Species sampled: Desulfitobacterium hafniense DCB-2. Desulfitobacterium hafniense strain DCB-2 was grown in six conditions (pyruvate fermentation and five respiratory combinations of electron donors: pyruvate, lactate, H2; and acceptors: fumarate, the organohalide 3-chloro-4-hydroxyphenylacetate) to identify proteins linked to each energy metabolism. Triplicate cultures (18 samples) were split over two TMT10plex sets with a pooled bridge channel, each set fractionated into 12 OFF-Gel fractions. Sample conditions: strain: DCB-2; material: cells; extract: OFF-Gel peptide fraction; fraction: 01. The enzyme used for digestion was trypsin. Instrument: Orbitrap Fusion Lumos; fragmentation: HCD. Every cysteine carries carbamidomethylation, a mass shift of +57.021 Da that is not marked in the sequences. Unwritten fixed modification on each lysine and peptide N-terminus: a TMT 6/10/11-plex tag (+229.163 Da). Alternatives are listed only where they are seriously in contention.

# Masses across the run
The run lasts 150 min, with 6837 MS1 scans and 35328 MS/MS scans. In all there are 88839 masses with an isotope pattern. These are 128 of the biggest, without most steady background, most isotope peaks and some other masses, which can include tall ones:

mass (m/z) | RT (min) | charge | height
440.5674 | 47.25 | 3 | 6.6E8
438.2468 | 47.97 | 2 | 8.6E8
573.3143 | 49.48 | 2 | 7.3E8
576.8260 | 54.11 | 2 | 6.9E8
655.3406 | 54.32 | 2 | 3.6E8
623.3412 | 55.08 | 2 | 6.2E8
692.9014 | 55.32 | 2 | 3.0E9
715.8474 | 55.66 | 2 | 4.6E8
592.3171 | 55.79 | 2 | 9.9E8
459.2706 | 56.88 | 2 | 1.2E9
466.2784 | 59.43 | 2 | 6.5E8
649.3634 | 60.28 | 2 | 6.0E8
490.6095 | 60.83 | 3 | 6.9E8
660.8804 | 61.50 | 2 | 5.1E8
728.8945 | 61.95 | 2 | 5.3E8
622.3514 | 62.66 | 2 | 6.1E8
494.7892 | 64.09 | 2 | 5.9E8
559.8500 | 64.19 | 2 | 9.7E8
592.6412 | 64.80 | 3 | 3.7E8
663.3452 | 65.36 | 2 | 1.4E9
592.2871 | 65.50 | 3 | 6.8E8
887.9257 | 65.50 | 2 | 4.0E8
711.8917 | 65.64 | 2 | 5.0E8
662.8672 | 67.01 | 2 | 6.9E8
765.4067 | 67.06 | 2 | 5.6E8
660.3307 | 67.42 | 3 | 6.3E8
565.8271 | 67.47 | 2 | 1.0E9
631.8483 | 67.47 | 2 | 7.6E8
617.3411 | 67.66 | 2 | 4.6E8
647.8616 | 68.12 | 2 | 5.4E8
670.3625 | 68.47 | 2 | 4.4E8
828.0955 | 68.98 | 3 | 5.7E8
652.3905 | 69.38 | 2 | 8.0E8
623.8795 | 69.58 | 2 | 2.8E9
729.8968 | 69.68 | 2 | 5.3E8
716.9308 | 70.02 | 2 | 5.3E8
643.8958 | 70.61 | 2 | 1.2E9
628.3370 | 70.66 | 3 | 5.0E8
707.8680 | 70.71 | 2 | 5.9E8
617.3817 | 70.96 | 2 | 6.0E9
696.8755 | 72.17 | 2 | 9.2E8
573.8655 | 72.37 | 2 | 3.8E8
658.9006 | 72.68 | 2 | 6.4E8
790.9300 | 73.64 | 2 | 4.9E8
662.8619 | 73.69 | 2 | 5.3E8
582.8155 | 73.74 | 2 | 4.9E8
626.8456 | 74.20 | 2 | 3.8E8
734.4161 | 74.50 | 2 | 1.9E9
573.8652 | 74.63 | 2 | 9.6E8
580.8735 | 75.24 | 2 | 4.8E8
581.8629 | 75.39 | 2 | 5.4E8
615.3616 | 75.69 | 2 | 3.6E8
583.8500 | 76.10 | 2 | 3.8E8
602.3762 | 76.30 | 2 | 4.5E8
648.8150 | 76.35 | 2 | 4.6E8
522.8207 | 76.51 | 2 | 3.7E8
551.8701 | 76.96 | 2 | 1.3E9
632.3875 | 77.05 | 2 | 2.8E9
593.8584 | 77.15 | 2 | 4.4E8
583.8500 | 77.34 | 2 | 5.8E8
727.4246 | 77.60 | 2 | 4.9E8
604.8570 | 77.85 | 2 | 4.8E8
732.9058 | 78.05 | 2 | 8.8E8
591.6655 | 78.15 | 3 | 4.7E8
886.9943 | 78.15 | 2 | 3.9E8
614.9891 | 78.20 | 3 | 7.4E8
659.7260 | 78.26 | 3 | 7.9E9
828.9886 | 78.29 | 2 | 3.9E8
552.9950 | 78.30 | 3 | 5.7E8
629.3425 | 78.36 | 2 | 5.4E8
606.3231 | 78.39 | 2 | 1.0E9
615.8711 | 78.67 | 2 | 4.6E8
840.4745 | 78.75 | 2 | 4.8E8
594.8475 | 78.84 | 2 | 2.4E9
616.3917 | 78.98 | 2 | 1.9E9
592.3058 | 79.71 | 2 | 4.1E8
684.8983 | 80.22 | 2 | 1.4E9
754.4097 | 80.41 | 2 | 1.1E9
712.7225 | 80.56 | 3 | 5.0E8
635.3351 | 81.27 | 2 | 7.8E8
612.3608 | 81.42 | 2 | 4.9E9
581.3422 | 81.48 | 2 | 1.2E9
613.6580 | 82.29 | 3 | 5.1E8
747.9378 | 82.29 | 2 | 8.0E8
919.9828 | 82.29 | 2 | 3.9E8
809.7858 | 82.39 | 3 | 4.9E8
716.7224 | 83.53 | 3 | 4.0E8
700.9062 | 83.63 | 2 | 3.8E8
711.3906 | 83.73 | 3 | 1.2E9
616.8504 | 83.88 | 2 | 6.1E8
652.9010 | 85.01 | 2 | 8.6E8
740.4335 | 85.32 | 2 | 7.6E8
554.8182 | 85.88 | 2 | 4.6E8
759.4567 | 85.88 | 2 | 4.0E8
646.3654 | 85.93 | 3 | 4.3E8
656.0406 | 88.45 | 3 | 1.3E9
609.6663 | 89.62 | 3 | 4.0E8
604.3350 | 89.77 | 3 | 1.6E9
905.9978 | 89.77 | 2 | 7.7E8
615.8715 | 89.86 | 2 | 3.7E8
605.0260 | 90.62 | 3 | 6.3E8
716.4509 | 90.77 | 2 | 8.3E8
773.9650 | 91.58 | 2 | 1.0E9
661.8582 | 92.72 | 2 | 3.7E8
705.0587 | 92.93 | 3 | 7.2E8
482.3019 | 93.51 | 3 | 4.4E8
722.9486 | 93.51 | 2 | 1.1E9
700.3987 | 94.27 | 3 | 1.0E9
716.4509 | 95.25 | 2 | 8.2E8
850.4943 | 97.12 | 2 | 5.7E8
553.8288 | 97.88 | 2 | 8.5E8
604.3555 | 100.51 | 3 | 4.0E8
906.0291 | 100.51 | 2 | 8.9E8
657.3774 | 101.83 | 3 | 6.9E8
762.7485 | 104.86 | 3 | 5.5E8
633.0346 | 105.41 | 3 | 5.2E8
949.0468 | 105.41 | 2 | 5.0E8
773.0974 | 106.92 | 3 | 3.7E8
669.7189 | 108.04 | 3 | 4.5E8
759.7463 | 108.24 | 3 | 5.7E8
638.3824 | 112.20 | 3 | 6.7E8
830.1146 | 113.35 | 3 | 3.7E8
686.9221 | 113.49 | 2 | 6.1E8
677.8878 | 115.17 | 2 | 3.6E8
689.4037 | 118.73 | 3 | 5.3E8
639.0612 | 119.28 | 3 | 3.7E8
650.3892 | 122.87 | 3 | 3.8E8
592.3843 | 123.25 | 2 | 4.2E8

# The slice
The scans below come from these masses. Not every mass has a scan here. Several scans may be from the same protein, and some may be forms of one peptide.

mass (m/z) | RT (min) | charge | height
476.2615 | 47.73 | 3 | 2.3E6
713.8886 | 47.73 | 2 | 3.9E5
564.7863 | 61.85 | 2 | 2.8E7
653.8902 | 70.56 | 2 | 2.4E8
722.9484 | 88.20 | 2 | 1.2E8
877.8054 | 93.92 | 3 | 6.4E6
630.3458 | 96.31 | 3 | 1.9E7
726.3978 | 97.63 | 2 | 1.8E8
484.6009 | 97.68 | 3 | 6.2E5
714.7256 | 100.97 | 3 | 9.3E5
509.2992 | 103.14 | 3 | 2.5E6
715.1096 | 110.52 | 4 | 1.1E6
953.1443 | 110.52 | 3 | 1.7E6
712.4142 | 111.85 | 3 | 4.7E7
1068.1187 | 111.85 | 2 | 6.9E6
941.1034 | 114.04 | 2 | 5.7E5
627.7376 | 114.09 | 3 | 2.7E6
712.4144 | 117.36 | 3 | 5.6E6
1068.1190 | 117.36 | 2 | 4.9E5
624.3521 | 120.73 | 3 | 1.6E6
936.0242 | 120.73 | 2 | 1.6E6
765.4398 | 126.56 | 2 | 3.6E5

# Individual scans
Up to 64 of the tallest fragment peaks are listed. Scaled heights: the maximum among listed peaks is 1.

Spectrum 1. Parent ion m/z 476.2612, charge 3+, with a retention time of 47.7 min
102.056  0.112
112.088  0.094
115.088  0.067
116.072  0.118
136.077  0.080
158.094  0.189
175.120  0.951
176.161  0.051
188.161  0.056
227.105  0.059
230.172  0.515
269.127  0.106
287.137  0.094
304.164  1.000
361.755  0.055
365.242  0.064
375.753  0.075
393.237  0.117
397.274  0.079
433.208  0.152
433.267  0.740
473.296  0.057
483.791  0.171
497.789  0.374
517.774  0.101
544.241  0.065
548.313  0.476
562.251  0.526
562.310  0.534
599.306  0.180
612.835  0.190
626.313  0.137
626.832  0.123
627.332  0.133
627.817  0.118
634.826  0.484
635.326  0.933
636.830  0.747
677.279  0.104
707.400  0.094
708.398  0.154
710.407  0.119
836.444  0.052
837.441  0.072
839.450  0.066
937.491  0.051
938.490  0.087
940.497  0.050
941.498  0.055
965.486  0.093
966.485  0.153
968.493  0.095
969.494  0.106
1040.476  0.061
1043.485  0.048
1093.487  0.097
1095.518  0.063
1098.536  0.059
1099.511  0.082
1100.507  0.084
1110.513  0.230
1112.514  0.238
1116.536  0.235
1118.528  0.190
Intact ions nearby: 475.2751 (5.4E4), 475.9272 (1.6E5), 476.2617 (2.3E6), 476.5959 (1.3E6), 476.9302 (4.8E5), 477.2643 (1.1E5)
Best candidate: YKDEEER - secure
Protein: Oxidoreductase FAD/NAD(P)-binding domain protein (Dhaf_3502, B8FQ59)
Peak labels: y1 = 175.120 | y2 = 304.164 | y3 = 433.208 | y4 = 562.251 | y5 = 677.279 | y6^2+ = 517.774 | b1 = 393.237 | b2^2+ = 375.753 | b3^2+ = 433.267 | b4^2+ = 497.789 | b5^2+ = 562.310 | b6^2+ = 626.832 | y1-NH3 = 158.094 | y2-NH3 = 287.137 | y4-H2O = 544.241 | a1 = 365.242 | int. KD = 473.296 | imm. E = 102.056 | imm. R-NH3 = 112.088 | imm. Y = 136.077 | whole tag = 230.172 | b6^2+ M+1 = 627.332

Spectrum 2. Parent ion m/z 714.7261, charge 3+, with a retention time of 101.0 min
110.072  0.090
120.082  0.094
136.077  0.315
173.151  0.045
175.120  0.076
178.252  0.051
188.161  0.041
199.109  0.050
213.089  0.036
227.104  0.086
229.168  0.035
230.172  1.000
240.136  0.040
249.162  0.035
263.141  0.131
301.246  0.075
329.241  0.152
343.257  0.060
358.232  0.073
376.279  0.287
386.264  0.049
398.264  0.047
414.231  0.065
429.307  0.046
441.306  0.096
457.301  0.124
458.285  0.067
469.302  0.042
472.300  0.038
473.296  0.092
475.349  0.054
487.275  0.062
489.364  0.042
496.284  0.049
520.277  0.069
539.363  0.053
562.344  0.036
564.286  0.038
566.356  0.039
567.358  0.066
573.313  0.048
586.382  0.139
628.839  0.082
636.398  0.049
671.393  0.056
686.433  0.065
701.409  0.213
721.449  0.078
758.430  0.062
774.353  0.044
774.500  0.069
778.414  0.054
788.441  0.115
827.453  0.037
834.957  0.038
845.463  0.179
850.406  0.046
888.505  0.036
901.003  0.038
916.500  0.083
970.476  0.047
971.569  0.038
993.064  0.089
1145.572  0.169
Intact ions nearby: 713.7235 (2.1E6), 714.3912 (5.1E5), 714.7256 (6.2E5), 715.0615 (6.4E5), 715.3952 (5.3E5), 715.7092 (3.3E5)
Best candidate: VSGLDSGANDYITKPF - secure
Protein: Stage 0 sporulation protein A homolog (Dhaf_2231, B8FSQ3)
Peak labels: y2 = 263.141 | y4 = 721.449 | b1 = 329.241 | b3 = 473.296 | b4 = 586.382 | b5 = 701.409 | b6 = 788.441 | b7 = 845.463 | b8 = 916.500 | b10 = 1145.572 | b2-H2O = 398.264 | b7-H2O = 827.453 | a1 = 301.246 | a8 = 888.505 | imm. F = 120.082 | imm. Y = 136.077 | whole tag = 230.172

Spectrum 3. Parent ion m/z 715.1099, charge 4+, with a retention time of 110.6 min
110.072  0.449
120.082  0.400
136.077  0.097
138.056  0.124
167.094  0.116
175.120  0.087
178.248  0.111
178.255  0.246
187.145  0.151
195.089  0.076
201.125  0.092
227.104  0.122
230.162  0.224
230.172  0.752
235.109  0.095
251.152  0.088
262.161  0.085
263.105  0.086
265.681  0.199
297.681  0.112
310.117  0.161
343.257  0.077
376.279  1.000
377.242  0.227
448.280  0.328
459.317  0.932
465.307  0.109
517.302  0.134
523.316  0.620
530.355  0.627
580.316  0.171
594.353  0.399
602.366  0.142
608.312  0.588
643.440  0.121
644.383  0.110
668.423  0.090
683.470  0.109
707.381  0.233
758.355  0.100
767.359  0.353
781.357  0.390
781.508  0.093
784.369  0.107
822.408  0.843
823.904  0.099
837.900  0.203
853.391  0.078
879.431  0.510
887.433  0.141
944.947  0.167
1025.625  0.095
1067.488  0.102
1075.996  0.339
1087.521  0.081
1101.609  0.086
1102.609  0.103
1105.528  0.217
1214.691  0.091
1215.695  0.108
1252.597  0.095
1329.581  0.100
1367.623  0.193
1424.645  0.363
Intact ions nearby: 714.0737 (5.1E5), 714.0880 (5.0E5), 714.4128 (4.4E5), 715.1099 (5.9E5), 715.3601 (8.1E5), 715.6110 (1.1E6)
Best candidate: FACVDGPEFDGHLVDFDLAM(ox)K - secure
Protein: Oxidoreductase FAD/NAD(P)-binding domain protein (Dhaf_3502, B8FQ59)
Peak labels: y1 = 376.279 | y2 = 523.316 | y2^2+ = 262.161 | y3 = 594.353 | y3^2+ = 297.681 | b1 = 377.242 | b2 = 448.280 | b3 = 608.312 | b4 = 707.381 | b5 = 822.408 | b6 = 879.431 | b8 = 1105.528 | b9 = 1252.597 | b10 = 1367.623 | b11 = 1424.645 | b12^2+ = 781.357 | b13^2+ = 837.900 | b14^2+ = 887.433 | b15^2+ = 944.947 | b17^2+ = 1075.996 | y2-CH4SO = 459.317 | y2-CH4SO^2+ = 230.162 | y3-CH4SO = 530.355 | y3-CH4SO^2+ = 265.681 | y4-CH4SO = 643.440 | b8-H2O = 1087.521 | a3 = 580.316 | int. GH-CO = 167.094 | int. GH = 195.089 | int. PE = 227.104 | int. FD-CO = 235.109 | int. HL = 251.152 | int. FD = 263.105 | int. DGH = 310.117 | imm. H = 110.072 | imm. F = 120.082 | whole tag = 230.172

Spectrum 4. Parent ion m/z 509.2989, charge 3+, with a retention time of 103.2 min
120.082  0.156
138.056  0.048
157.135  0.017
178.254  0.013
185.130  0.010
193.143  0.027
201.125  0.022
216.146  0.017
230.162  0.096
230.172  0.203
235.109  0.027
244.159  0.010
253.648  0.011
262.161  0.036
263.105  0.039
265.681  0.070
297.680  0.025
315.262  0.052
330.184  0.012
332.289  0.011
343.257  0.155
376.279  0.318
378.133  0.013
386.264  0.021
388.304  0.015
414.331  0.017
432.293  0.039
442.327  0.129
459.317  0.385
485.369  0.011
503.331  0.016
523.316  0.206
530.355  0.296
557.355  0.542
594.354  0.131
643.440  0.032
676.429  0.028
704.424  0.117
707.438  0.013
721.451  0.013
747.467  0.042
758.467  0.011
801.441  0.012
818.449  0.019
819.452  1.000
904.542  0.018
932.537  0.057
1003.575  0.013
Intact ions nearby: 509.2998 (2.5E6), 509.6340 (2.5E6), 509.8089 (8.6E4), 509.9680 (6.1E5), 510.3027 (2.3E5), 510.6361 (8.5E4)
Compared with scan 3, this peptide measures about 1331.54 Da lighter. Shared peaks include that scan's y1, y2, y2^2+, y3 and y3^2+.
Best candidate: LVDFDLAM(ox)K - secure
Protein: Oxidoreductase FAD/NAD(P)-binding domain protein (Dhaf_3502, B8FQ59)
Peak labels: y1 = 376.279 | y2 = 523.316 | y2^2+ = 262.161 | y3 = 594.354 | y3^2+ = 297.680 | y4 = 707.438 | b1 = 343.257 | b2 = 442.327 | b3 = 557.355 | b4 = 704.424 | b5 = 819.452 | b6 = 932.537 | b7 = 1003.575 | y2-CH4SO = 459.317 | y2-CH4SO^2+ = 230.162 | y2-NH3^2+ = 253.648 | y3-CH4SO = 530.355 | y3-CH4SO^2+ = 265.681 | y4-CH4SO = 643.440 | y5-CH4SO = 758.467 | b5-H2O = 801.441 | a1 = 315.262 | a2 = 414.331 | a4 = 676.429 | a6 = 904.542 | int. LA-CO = 157.135 | int. LA = 185.130 | int. DF-CO = 235.109 | int. DF = 263.105 | int. DFD = 378.133 | imm. F = 120.082 | whole tag = 230.172

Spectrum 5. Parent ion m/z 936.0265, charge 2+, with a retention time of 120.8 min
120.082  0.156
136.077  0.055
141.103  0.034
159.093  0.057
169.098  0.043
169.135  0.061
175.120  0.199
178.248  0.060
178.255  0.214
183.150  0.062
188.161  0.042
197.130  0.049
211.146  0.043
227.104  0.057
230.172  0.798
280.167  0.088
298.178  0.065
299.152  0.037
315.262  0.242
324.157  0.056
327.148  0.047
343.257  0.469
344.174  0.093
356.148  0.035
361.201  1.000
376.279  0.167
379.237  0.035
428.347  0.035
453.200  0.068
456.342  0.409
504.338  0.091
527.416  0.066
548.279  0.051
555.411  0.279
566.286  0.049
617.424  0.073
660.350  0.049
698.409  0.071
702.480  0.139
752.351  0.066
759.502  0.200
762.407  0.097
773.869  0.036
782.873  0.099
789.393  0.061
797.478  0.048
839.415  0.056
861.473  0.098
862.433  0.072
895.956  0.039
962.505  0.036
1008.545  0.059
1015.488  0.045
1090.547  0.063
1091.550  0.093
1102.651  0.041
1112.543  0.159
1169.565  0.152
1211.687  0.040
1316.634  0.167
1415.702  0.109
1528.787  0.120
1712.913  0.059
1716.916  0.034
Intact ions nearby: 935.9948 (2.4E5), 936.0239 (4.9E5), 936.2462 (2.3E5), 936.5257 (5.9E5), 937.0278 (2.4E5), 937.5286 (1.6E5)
Best candidate: IIVFGPPEELADWR - secure
Protein: Cof-like hydrolase (Dhaf_4730, B8FYX3)
Peak labels: y1 = 175.120 | y2 = 361.201 | y5 = 660.350 | y6 = 789.393 | y8 = 1015.488 | y9 = 1112.543 | y10 = 1169.565 | y11 = 1316.634 | y12 = 1415.702 | y13 = 1528.787 | b1 = 343.257 | b2 = 456.342 | b3 = 555.411 | b4 = 702.480 | b5 = 759.502 | b9 = 1211.687 | y2-NH3 = 344.174 | a1 = 315.262 | a2 = 428.347 | a3 = 527.416 | int. PE = 227.104 | int. PPE = 324.157 | int. PEE = 356.148 | int. PPEE = 453.200 | int. PPEEL = 566.286 | imm. F = 120.082 | imm. W = 159.093 | whole tag = 230.172

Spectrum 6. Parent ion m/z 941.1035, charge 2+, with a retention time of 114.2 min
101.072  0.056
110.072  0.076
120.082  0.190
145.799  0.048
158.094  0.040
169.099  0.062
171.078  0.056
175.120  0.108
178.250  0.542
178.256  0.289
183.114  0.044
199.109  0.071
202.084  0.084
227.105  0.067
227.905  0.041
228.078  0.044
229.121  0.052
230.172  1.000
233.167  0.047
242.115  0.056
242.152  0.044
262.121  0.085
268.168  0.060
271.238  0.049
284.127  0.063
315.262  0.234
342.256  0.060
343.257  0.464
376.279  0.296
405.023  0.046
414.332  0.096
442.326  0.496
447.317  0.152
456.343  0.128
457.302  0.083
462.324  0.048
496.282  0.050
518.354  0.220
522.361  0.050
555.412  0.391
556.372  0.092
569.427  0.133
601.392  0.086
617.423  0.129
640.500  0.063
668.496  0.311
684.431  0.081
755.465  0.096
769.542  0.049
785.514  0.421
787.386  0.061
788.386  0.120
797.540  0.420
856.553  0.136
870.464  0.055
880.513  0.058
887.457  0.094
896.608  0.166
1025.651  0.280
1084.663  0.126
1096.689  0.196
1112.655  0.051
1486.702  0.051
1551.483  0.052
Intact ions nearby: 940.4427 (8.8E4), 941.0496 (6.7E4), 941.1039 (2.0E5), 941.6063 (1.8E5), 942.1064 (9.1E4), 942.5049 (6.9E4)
Best candidate: IVLLEVEAPAVAAK - secure
Protein: Oxidoreductase FAD/NAD(P)-binding domain protein (Dhaf_3502, B8FQ59)
Peak labels: y1 = 376.279 | y2 = 447.317 | y3 = 518.354 | y4 = 617.423 | y6 = 785.514 | y7 = 856.553 | y9 = 1084.663 | b1 = 343.257 | b2 = 442.326 | b3 = 555.412 | b4 = 668.496 | b5 = 797.540 | b6 = 896.608 | b7 = 1025.651 | b8 = 1096.689 | a1 = 315.262 | a2 = 414.332 | a4 = 640.500 | a5 = 769.542 | int. AP = 169.099 | int. EV = 229.121 | int. AVA = 242.152 | int. PAV = 268.168 | whole tag = 230.172

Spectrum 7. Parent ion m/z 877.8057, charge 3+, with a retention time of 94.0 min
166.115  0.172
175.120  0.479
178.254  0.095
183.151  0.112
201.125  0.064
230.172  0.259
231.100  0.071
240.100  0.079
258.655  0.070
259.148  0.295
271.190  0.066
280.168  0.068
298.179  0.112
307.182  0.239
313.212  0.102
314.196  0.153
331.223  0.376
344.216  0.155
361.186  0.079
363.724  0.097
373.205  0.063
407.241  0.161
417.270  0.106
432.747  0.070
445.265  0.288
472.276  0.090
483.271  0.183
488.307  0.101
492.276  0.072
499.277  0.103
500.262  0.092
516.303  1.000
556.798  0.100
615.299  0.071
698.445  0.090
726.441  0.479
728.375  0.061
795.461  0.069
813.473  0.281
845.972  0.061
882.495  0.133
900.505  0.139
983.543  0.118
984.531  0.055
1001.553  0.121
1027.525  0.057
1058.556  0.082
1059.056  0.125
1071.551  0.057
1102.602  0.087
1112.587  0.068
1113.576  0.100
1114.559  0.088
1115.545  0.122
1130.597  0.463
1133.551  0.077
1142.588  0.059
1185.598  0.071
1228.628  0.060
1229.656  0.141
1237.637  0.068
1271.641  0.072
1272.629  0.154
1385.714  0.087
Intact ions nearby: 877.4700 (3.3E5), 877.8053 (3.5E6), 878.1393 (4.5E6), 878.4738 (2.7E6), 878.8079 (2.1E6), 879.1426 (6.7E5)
Best candidate: NTAPLSSTEVLSASGLELDADRR - secure
Protein: Stage 0 sporulation protein A homolog (Dhaf_2231, B8FSQ3)
Peak labels: y1 = 175.120 | y2 = 331.223 | y2^2+ = 166.115 | y4^2+ = 259.148 | y6^2+ = 373.205 | y20^2+ = 1058.556 | b1 = 344.216 | b2 = 445.265 | b3 = 516.303 | b5 = 726.441 | b6 = 813.473 | b7 = 900.505 | b8 = 1001.553 | b9 = 1130.597 | y2-H2O = 313.212 | y2-NH3 = 314.196 | y4-NH3 = 500.262 | y6-NH3 = 728.375 | y9-NH3 = 1027.525 | y10-NH3 = 1114.559 | y11-NH3 = 1185.598 | y12-H2O = 1271.641 | y12-NH3 = 1272.629 | y13-NH3 = 1385.714 | b3-NH3 = 499.277 | b6-H2O = 795.461 | b7-H2O = 882.495 | b8-H2O = 983.543 | b8-NH3 = 984.531 | b9-H2O = 1112.587 | b9-NH3 = 1113.576 | a2 = 417.270 | a3 = 488.307 | a5 = 698.445 | a9 = 1102.602 | int. LS = 201.125 | int. TE = 231.100 | int. PLS-H2O = 280.168 | int. PLS = 298.179 | whole tag = 230.172 | y20^2+ M+1 = 1059.056

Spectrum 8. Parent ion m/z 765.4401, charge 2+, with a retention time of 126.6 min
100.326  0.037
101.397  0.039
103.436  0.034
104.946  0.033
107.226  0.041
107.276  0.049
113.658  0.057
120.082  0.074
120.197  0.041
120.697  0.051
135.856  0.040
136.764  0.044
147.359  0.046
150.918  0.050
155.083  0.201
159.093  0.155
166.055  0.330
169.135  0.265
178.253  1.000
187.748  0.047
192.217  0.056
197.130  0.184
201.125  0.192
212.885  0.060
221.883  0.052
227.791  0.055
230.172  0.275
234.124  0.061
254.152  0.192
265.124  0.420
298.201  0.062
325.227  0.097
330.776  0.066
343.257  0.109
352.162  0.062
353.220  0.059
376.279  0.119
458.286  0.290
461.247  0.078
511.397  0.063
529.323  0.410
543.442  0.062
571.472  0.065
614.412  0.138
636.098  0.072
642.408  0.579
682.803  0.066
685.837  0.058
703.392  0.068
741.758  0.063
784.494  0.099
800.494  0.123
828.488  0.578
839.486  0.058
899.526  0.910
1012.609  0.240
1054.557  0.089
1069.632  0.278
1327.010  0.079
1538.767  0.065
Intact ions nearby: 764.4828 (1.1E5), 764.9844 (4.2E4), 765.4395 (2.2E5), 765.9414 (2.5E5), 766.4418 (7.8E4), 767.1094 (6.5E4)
Best candidate: IDAIWAIGPVVM(ox) - secure
Protein: Oxidoreductase FAD/NAD(P)-binding domain protein (Dhaf_3502, B8FQ59)
Peak labels: y1 = 166.055 | y2 = 265.124 | y4 = 461.247 | b1 = 343.257 | b2 = 458.286 | b3 = 529.323 | b4 = 642.408 | b5 = 828.488 | b6 = 899.526 | b7 = 1012.609 | b8 = 1069.632 | y2-CH4SO = 201.125 | a4 = 614.412 | a5 = 800.494 | int. GP = 155.083 | int. PV-CO = 169.135 | int. PV = 197.130 | int. GPV = 254.152 | int. GPVV = 353.220 | imm. W = 159.093 | whole tag = 230.172

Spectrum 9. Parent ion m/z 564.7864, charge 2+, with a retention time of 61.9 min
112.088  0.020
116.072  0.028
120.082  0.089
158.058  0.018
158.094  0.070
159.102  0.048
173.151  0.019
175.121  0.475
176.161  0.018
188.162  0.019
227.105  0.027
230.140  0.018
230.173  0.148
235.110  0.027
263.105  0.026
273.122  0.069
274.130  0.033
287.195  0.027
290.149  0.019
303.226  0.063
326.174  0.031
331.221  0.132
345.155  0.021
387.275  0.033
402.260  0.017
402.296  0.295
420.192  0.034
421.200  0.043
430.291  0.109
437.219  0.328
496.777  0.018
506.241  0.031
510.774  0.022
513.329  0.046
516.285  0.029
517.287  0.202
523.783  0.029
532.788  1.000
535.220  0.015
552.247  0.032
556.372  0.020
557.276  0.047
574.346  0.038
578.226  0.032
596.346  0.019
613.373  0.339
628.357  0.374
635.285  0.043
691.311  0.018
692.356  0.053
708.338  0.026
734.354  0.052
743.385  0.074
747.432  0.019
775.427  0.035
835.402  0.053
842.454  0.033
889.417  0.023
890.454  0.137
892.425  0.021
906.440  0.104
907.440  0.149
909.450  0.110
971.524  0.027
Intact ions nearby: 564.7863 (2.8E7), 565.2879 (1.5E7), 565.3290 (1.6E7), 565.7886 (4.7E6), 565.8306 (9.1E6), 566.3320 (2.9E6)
Best candidate: TVM(ox)DFDR - secure
Protein: Oxidoreductase FAD/NAD(P)-binding domain protein (Dhaf_3502, B8FQ59)
Peak labels: y1 = 175.121 | y2 = 290.149 | y3 = 437.219 | y4 = 552.247 | b1 = 331.221 | b2 = 430.291 | b4 = 692.356 | y1-NH3 = 158.094 | y2-NH3 = 273.122 | y3-NH3 = 420.192 | y4-NH3 = 535.220 | y5-CH4SO = 635.285 | y6-CH4SO = 734.354 | b3-CH4SO = 513.329 | b4-CH4SO = 628.357 | b5-CH4SO = 775.427 | b6-CH4SO = 890.454 | a1 = 303.226 | a2 = 402.296 | precursor-CH4SO^2+ = 532.788 | imm. R-NH3 = 112.088 | imm. F = 120.082 | whole tag = 230.173

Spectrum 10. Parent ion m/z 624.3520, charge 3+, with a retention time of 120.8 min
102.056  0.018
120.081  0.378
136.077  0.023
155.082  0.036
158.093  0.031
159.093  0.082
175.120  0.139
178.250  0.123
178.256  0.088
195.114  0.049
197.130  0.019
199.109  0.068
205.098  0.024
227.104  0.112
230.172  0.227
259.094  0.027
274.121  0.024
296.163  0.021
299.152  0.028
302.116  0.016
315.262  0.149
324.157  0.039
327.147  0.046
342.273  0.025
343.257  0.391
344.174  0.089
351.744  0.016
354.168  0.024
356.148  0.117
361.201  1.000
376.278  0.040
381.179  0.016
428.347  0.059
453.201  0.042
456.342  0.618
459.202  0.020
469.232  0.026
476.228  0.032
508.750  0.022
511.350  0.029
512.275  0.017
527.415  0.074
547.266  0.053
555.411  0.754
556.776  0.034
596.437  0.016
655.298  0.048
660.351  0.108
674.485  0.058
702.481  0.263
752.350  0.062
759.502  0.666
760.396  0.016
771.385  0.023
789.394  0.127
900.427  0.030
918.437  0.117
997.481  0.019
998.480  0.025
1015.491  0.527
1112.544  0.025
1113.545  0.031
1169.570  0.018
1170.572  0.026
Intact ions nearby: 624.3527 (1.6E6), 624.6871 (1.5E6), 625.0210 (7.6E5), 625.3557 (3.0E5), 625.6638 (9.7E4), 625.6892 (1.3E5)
The same neutral mass as scan 5, at another charge and at about the same time. Shared peaks include that scan's b5, y1, y2, y5, y6, y8, y9 and y10.
Best candidate: IIVFGPPEELADWR - secure
Protein: Cof-like hydrolase (Dhaf_4730, B8FYX3)
Peak labels: y1 = 175.120 | y2 = 361.201 | y3 = 476.228 | y4 = 547.266 | y5 = 660.351 | y6 = 789.394 | y7 = 918.437 | y8 = 1015.491 | y9 = 1112.544 | y9^2+ = 556.776 | y10 = 1169.570 | b1 = 343.257 | b2 = 456.342 | b3 = 555.411 | b4 = 702.481 | b5 = 759.502 | y1-NH3 = 158.093 | y2-NH3 = 344.174 | y3-NH3 = 459.202 | y6-H2O = 771.385 | y7-H2O = 900.427 | y8-H2O = 997.481 | a1 = 315.262 | a2 = 428.347 | a3 = 527.415 | a4 = 674.485 | int. GP = 155.082 | int. PP = 195.114 | int. PE-CO = 199.109 | int. FG = 205.098 | int. PE = 227.104 | int. EE = 259.094 | int. DW-CO = 274.121 | int. DW = 302.116 | int. PPE = 324.157 | int. PEE = 356.148 | int. GPPE = 381.179 | int. PPEE = 453.201 | int. PEEL = 469.232 | int. PEELAD = 655.298 | imm. E = 102.056 | imm. F = 120.081 | imm. W = 159.093 | whole tag = 230.172 | y9 M+1 = 1113.545

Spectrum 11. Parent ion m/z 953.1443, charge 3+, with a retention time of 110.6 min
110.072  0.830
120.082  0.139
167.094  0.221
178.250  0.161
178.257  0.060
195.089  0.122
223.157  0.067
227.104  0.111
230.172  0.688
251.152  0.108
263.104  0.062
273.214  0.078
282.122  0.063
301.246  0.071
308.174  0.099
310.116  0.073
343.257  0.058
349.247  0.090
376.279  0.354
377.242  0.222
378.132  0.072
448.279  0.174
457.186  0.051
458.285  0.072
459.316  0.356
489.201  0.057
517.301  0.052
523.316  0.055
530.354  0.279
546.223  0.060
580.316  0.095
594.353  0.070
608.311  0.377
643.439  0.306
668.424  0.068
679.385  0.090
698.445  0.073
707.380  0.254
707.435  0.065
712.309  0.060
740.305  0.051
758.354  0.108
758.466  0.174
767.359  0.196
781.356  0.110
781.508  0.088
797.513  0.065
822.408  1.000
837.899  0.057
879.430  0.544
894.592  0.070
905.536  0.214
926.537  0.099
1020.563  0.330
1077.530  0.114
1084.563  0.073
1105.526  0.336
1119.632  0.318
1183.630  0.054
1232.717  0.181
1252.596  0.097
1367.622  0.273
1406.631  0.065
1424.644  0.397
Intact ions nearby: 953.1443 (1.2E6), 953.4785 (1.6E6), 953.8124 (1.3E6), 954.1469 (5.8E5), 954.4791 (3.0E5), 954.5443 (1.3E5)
The same neutral mass as scan 3, at another charge and at about the same time. Recurring here: scan 3's b9, b10, b11, b12^2+, b13^2+, y1, y2 and y3.
Best candidate: FACVDGPEFDGHLVDFDLAM(ox)K - secure
Protein: Oxidoreductase FAD/NAD(P)-binding domain protein (Dhaf_3502, B8FQ59)
Peak labels: y1 = 376.279 | y2 = 523.316 | y3 = 594.353 | y4 = 707.435 | y7 = 1084.563 | y8 = 1183.630 | b1 = 377.242 | b2 = 448.279 | b3 = 608.311 | b4 = 707.380 | b5 = 822.408 | b6 = 879.430 | b8 = 1105.526 | b9 = 1252.596 | b10 = 1367.622 | b11 = 1424.644 | b12^2+ = 781.356 | b13^2+ = 837.899 | y2-CH4SO = 459.316 | y3-CH4SO = 530.354 | y4-CH4SO = 643.439 | y5-CH4SO = 758.466 | y6-CH4SO = 905.536 | y7-CH4SO = 1020.563 | y8-CH4SO = 1119.632 | y9-CH4SO = 1232.717 | b11-H2O = 1406.631 | a1 = 349.247 | a3 = 580.316 | a4 = 679.385 | a8 = 1077.530 | int. GH-CO = 167.094 | int. GH = 195.089 | int. HL-CO = 223.157 | int. PE = 227.104 | int. HL = 251.152 | int. FD = 263.104 | int. GHL = 308.174 | int. DGH = 310.116 | int. DFD = 378.132 | int. FDGH = 457.186 | int. PEFD = 489.201 | int. PEFDG = 546.223 | imm. H = 110.072 | imm. F = 120.082 | whole tag = 230.172

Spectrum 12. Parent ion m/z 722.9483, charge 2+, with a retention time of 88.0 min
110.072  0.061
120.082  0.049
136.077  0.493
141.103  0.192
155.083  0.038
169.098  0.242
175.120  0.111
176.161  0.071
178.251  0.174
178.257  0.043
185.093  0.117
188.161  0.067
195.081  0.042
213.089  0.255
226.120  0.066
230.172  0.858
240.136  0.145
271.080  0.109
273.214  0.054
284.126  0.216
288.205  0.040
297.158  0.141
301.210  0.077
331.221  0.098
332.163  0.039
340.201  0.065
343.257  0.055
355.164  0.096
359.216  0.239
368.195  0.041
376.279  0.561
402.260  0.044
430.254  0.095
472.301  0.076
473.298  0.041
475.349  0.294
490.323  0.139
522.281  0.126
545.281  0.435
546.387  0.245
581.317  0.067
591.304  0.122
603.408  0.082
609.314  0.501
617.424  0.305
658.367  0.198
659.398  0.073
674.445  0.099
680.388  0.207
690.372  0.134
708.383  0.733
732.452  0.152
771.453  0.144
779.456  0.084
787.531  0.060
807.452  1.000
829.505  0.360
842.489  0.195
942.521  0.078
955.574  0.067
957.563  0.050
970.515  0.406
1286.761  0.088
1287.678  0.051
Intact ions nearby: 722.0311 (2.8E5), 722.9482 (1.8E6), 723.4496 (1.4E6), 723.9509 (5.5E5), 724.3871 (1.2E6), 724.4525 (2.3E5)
Best candidate: EIIEQINK - uncertain
Protein: Negative regulator of flagellin synthesis (Dhaf_4197, B8FTW2), if the peptide is right
Peak labels: y1 = 376.279 | y2 = 490.323 | y3 = 603.408 | b1 = 359.216 | b2 = 472.301 | b5 = 842.489 | b6 = 955.574 | y2-NH3 = 473.298 | a1 = 331.221 | whole tag = 230.172
Likely interfering peptide: EYSVVYPAAGAPDAAVK (3+), giving y2 = 475.349 | b2 = 522.281 | y3 = 546.387 | b3 = 609.314 | y4 = 617.424 | b4 = 708.383 | y5 = 732.452 | b5 = 807.452 | y6 = 829.505 | y8 = 957.563 | b6 = 970.515

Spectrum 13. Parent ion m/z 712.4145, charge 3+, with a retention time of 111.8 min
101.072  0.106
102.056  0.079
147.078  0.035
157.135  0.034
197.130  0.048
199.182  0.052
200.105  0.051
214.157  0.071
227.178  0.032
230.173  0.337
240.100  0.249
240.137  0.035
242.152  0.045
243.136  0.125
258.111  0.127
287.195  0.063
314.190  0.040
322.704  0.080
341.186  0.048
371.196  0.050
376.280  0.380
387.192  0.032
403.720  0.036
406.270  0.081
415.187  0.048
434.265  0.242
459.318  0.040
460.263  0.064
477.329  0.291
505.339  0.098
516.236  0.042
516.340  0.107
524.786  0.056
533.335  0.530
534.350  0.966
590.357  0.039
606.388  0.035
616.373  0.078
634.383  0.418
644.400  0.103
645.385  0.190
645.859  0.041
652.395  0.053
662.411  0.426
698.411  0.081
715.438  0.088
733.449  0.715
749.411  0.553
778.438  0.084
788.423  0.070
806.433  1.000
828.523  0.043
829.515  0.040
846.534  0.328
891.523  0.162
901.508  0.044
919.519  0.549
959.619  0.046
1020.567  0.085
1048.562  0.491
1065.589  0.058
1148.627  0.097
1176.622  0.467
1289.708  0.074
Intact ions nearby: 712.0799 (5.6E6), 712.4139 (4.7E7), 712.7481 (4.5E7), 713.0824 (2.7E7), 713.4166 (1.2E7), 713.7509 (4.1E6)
Best candidate: GFVTN(deam)GLEQIIAQGTK - secure
Protein: Oxidoreductase FAD/NAD(P)-binding domain protein (Dhaf_3502, B8FQ59)
Peak labels: y1 = 376.280 | y2 = 477.329 | y3 = 534.350 | y4 = 662.411 | y5 = 733.449 | y6 = 846.534 | y7 = 959.619 | b1 = 287.195 | b2 = 434.265 | b3 = 533.335 | b4 = 634.383 | b5 = 749.411 | b6 = 806.433 | b7 = 919.519 | b8 = 1048.562 | b9 = 1176.622 | b10 = 1289.708 | y2-H2O = 459.318 | y3-H2O = 516.340 | y4-H2O = 644.400 | y4-NH3 = 645.385 | y4-H2O^2+ = 322.704 | y5-H2O = 715.438 | y6-H2O = 828.523 | y6-NH3 = 829.515 | b4-H2O = 616.373 | b6-H2O = 788.423 | b7-H2O = 901.508 | a2 = 406.270 | a3 = 505.339 | a4 = 606.388 | a6 = 778.438 | a7 = 891.523 | a8 = 1020.567 | a9 = 1148.627 | int. II-CO = 199.182 | int. AQ = 200.105 | int. QI-CO = 214.157 | int. II = 227.178 | int. EQ-H2O = 240.100 | int. QI = 242.152 | int. LE = 243.136 | int. EQ = 258.111 | int. LEQ = 371.196 | int. TN(deam)GL = 387.192 | int. N(deam)GLE = 415.187 | imm. Q = 101.072 | imm. E = 102.056 | whole tag = 230.173

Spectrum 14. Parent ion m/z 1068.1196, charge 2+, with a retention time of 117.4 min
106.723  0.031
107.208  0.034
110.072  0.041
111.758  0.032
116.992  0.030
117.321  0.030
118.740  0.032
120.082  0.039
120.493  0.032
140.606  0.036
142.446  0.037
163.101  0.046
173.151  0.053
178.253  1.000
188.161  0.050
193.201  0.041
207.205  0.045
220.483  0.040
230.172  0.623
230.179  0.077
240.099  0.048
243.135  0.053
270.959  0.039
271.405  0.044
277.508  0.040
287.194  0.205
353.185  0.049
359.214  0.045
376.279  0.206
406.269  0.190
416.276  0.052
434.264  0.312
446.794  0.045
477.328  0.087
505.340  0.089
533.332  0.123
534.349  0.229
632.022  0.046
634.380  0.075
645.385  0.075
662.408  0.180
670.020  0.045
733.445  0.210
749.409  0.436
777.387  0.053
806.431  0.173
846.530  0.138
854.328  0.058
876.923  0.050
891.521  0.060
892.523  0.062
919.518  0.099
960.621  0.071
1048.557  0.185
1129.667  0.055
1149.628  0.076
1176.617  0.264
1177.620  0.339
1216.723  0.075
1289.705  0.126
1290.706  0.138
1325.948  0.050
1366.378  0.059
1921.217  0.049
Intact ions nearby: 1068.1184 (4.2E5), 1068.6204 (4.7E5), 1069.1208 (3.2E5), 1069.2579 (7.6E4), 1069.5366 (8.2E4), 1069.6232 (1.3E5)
Same neutral mass as scan 13, at another charge, but 6 min later. Shared peaks include scan 13's b9, b10, y1, y2, y3, y4, y5 and y6.
Best candidate: GFVTN(deam)GLEQIIAQGTK - secure
Protein: Oxidoreductase FAD/NAD(P)-binding domain protein (Dhaf_3502, B8FQ59)
Peak labels: y1 = 376.279 | y2 = 477.328 | y3 = 534.349 | y4 = 662.408 | y5 = 733.445 | y6 = 846.530 | y9 = 1216.723 | b1 = 287.194 | b2 = 434.264 | b3 = 533.332 | b4 = 634.380 | b5 = 749.409 | b6 = 806.431 | b7 = 919.518 | b8 = 1048.557 | b9 = 1176.617 | b10 = 1289.705 | y4-NH3 = 645.385 | a2 = 406.269 | a3 = 505.340 | a7 = 891.521 | int. LE = 243.135 | imm. F = 120.082 | whole tag = 230.172 | a7 M+1 = 892.523 | b9 M+1 = 1177.620 | b10 M+1 = 1290.706

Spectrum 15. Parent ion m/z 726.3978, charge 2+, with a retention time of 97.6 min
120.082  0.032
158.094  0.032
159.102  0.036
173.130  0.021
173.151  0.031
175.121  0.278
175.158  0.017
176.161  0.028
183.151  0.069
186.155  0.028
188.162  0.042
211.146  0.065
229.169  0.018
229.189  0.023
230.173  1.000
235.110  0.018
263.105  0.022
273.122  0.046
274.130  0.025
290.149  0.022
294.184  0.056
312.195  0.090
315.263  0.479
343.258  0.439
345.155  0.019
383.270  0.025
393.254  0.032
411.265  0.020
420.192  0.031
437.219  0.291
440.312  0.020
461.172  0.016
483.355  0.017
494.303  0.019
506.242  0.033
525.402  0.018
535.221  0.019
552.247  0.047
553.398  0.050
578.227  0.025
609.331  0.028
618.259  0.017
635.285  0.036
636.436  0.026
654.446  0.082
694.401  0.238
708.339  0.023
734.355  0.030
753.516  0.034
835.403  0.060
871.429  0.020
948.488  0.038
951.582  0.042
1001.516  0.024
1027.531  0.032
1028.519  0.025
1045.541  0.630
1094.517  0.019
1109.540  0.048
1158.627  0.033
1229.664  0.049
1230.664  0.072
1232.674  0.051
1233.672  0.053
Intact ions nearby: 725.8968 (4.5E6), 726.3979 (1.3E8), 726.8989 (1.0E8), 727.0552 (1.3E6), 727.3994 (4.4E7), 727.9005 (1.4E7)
Against scan 9, this peptide measures about 323.22 Da heavier. Shared peaks include scan 9's y1, y2, y3 and y4. Shifted by that mass: that scan's b1 to 654.446 (b4 here), b2 to 753.516 (b5 here).
Best candidate: IPLTVM(ox)DFDR - secure
Protein: Oxidoreductase FAD/NAD(P)-binding domain protein (Dhaf_3502, B8FQ59)
Peak labels: y1 = 175.121 | y2 = 290.149 | y3 = 437.219 | y4 = 552.247 | y9 = 1109.540 | b1 = 343.258 | b2 = 440.312 | b3 = 553.398 | b4 = 654.446 | b5 = 753.516 | y1-NH3 = 158.094 | y2-NH3 = 273.122 | y3-NH3 = 420.192 | y4-NH3 = 535.221 | y5-CH4SO = 635.285 | y6-CH4SO = 734.355 | y7-CH4SO = 835.403 | y8-CH4SO = 948.488 | y9-CH4SO = 1045.541 | b4-H2O = 636.436 | b7-CH4SO = 951.582 | a1 = 315.263 | a3 = 525.402 | precursor-CH4SO^2+ = 694.401 | int. PLT-H2O = 294.184 | int. PLT = 312.195 | int. PLTV = 411.265 | imm. F = 120.082 | whole tag = 230.173

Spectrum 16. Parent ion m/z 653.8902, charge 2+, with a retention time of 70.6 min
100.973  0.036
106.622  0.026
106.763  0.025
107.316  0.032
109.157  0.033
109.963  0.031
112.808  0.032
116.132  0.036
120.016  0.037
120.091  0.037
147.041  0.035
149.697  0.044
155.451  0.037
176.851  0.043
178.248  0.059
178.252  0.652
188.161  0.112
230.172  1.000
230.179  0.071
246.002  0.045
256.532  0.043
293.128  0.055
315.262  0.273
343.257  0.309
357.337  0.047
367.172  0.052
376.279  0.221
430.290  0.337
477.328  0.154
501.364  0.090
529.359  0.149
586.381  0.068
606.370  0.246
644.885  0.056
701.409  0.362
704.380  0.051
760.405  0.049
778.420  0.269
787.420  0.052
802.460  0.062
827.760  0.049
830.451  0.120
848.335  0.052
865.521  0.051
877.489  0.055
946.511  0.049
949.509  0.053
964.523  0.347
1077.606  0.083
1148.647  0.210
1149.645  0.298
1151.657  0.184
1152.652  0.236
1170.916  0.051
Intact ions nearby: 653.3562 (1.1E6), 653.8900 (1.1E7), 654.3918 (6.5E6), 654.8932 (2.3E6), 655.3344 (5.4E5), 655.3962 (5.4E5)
Best candidate: LSVGDETK - secure
Protein: Oxidoreductase FAD/NAD(P)-binding domain protein (Dhaf_3502, B8FQ59)
Peak labels: y1 = 376.279 | y2 = 477.328 | y3 = 606.370 | y5 = 778.420 | y6 = 877.489 | y7 = 964.523 | b1 = 343.257 | b2 = 430.290 | b3 = 529.359 | b4 = 586.381 | b5 = 701.409 | b6 = 830.451 | y5-H2O = 760.405 | y7-H2O = 946.511 | a1 = 315.262 | a3 = 501.364 | a6 = 802.460 | precursor-H2O^2+ = 644.885 | whole tag = 230.172

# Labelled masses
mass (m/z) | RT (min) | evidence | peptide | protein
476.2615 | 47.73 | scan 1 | YKDEEER | Oxidoreductase FAD/NAD(P)-binding domain protein (B8FQ59)
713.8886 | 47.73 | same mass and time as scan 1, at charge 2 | YKDEEER | Oxidoreductase FAD/NAD(P)-binding domain protein (B8FQ59)
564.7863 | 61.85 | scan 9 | TVM(ox)DFDR | Oxidoreductase FAD/NAD(P)-binding domain protein (B8FQ59)
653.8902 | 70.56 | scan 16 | LSVGDETK | Oxidoreductase FAD/NAD(P)-binding domain protein (B8FQ59)
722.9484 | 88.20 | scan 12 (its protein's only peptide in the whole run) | EIIEQINK (uncertain) | Negative regulator of flagellin synthesis (B8FTW2), if the peptide is right (rests on one peptide)
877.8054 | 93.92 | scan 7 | NTAPLSSTEVLSASGLELDADRR | Stage 0 sporulation protein A homolog (B8FSQ3)
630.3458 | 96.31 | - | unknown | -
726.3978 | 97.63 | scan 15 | IPLTVM(ox)DFDR | Oxidoreductase FAD/NAD(P)-binding domain protein (B8FQ59)
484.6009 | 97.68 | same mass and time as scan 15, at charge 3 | IPLTVM(ox)DFDR | Oxidoreductase FAD/NAD(P)-binding domain protein (B8FQ59)
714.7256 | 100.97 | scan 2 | VSGLDSGANDYITKPF | Stage 0 sporulation protein A homolog (B8FSQ3)
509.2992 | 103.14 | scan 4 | LVDFDLAM(ox)K | Oxidoreductase FAD/NAD(P)-binding domain protein (B8FQ59)
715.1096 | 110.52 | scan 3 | FACVDGPEFDGHLVDFDLAM(ox)K | Oxidoreductase FAD/NAD(P)-binding domain protein (B8FQ59)
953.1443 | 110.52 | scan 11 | FACVDGPEFDGHLVDFDLAM(ox)K | Oxidoreductase FAD/NAD(P)-binding domain protein (B8FQ59)
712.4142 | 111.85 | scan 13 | GFVTN(deam)GLEQIIAQGTK | Oxidoreductase FAD/NAD(P)-binding domain protein (B8FQ59)
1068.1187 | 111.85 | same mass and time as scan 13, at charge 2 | GFVTN(deam)GLEQIIAQGTK | Oxidoreductase FAD/NAD(P)-binding domain protein (B8FQ59)
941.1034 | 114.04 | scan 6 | IVLLEVEAPAVAAK | Oxidoreductase FAD/NAD(P)-binding domain protein (B8FQ59)
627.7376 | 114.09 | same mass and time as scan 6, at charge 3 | IVLLEVEAPAVAAK | Oxidoreductase FAD/NAD(P)-binding domain protein (B8FQ59)
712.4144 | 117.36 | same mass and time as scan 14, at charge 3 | GFVTN(deam)GLEQIIAQGTK | Oxidoreductase FAD/NAD(P)-binding domain protein (B8FQ59)
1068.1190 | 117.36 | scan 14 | GFVTN(deam)GLEQIIAQGTK | Oxidoreductase FAD/NAD(P)-binding domain protein (B8FQ59)
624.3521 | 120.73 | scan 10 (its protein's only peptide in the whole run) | IIVFGPPEELADWR | Cof-like hydrolase (B8FYX3) (rests on one peptide)
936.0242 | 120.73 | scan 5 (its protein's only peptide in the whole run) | IIVFGPPEELADWR | Cof-like hydrolase (B8FYX3) (rests on one peptide)
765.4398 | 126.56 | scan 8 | IDAIWAIGPVVM(ox) | Oxidoreductase FAD/NAD(P)-binding domain protein (B8FQ59)

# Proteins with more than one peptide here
- Scans 1, 3, 4, 6, 8, 9, 11, 13, 14, 15 and 16: 9 peptides of Oxidoreductase FAD/NAD(P)-binding domain protein (Dhaf_3502, B8FQ59). These scans cover residues 16-29, 47-56, 167-194, 229-257 and 262-268 of its 282 residues.
- Scans 2 and 7: 2 peptides of Stage 0 sporulation protein A homolog (Dhaf_2231, B8FSQ3). These scans cover residues 89-104 and 119-141 of its 226 residues.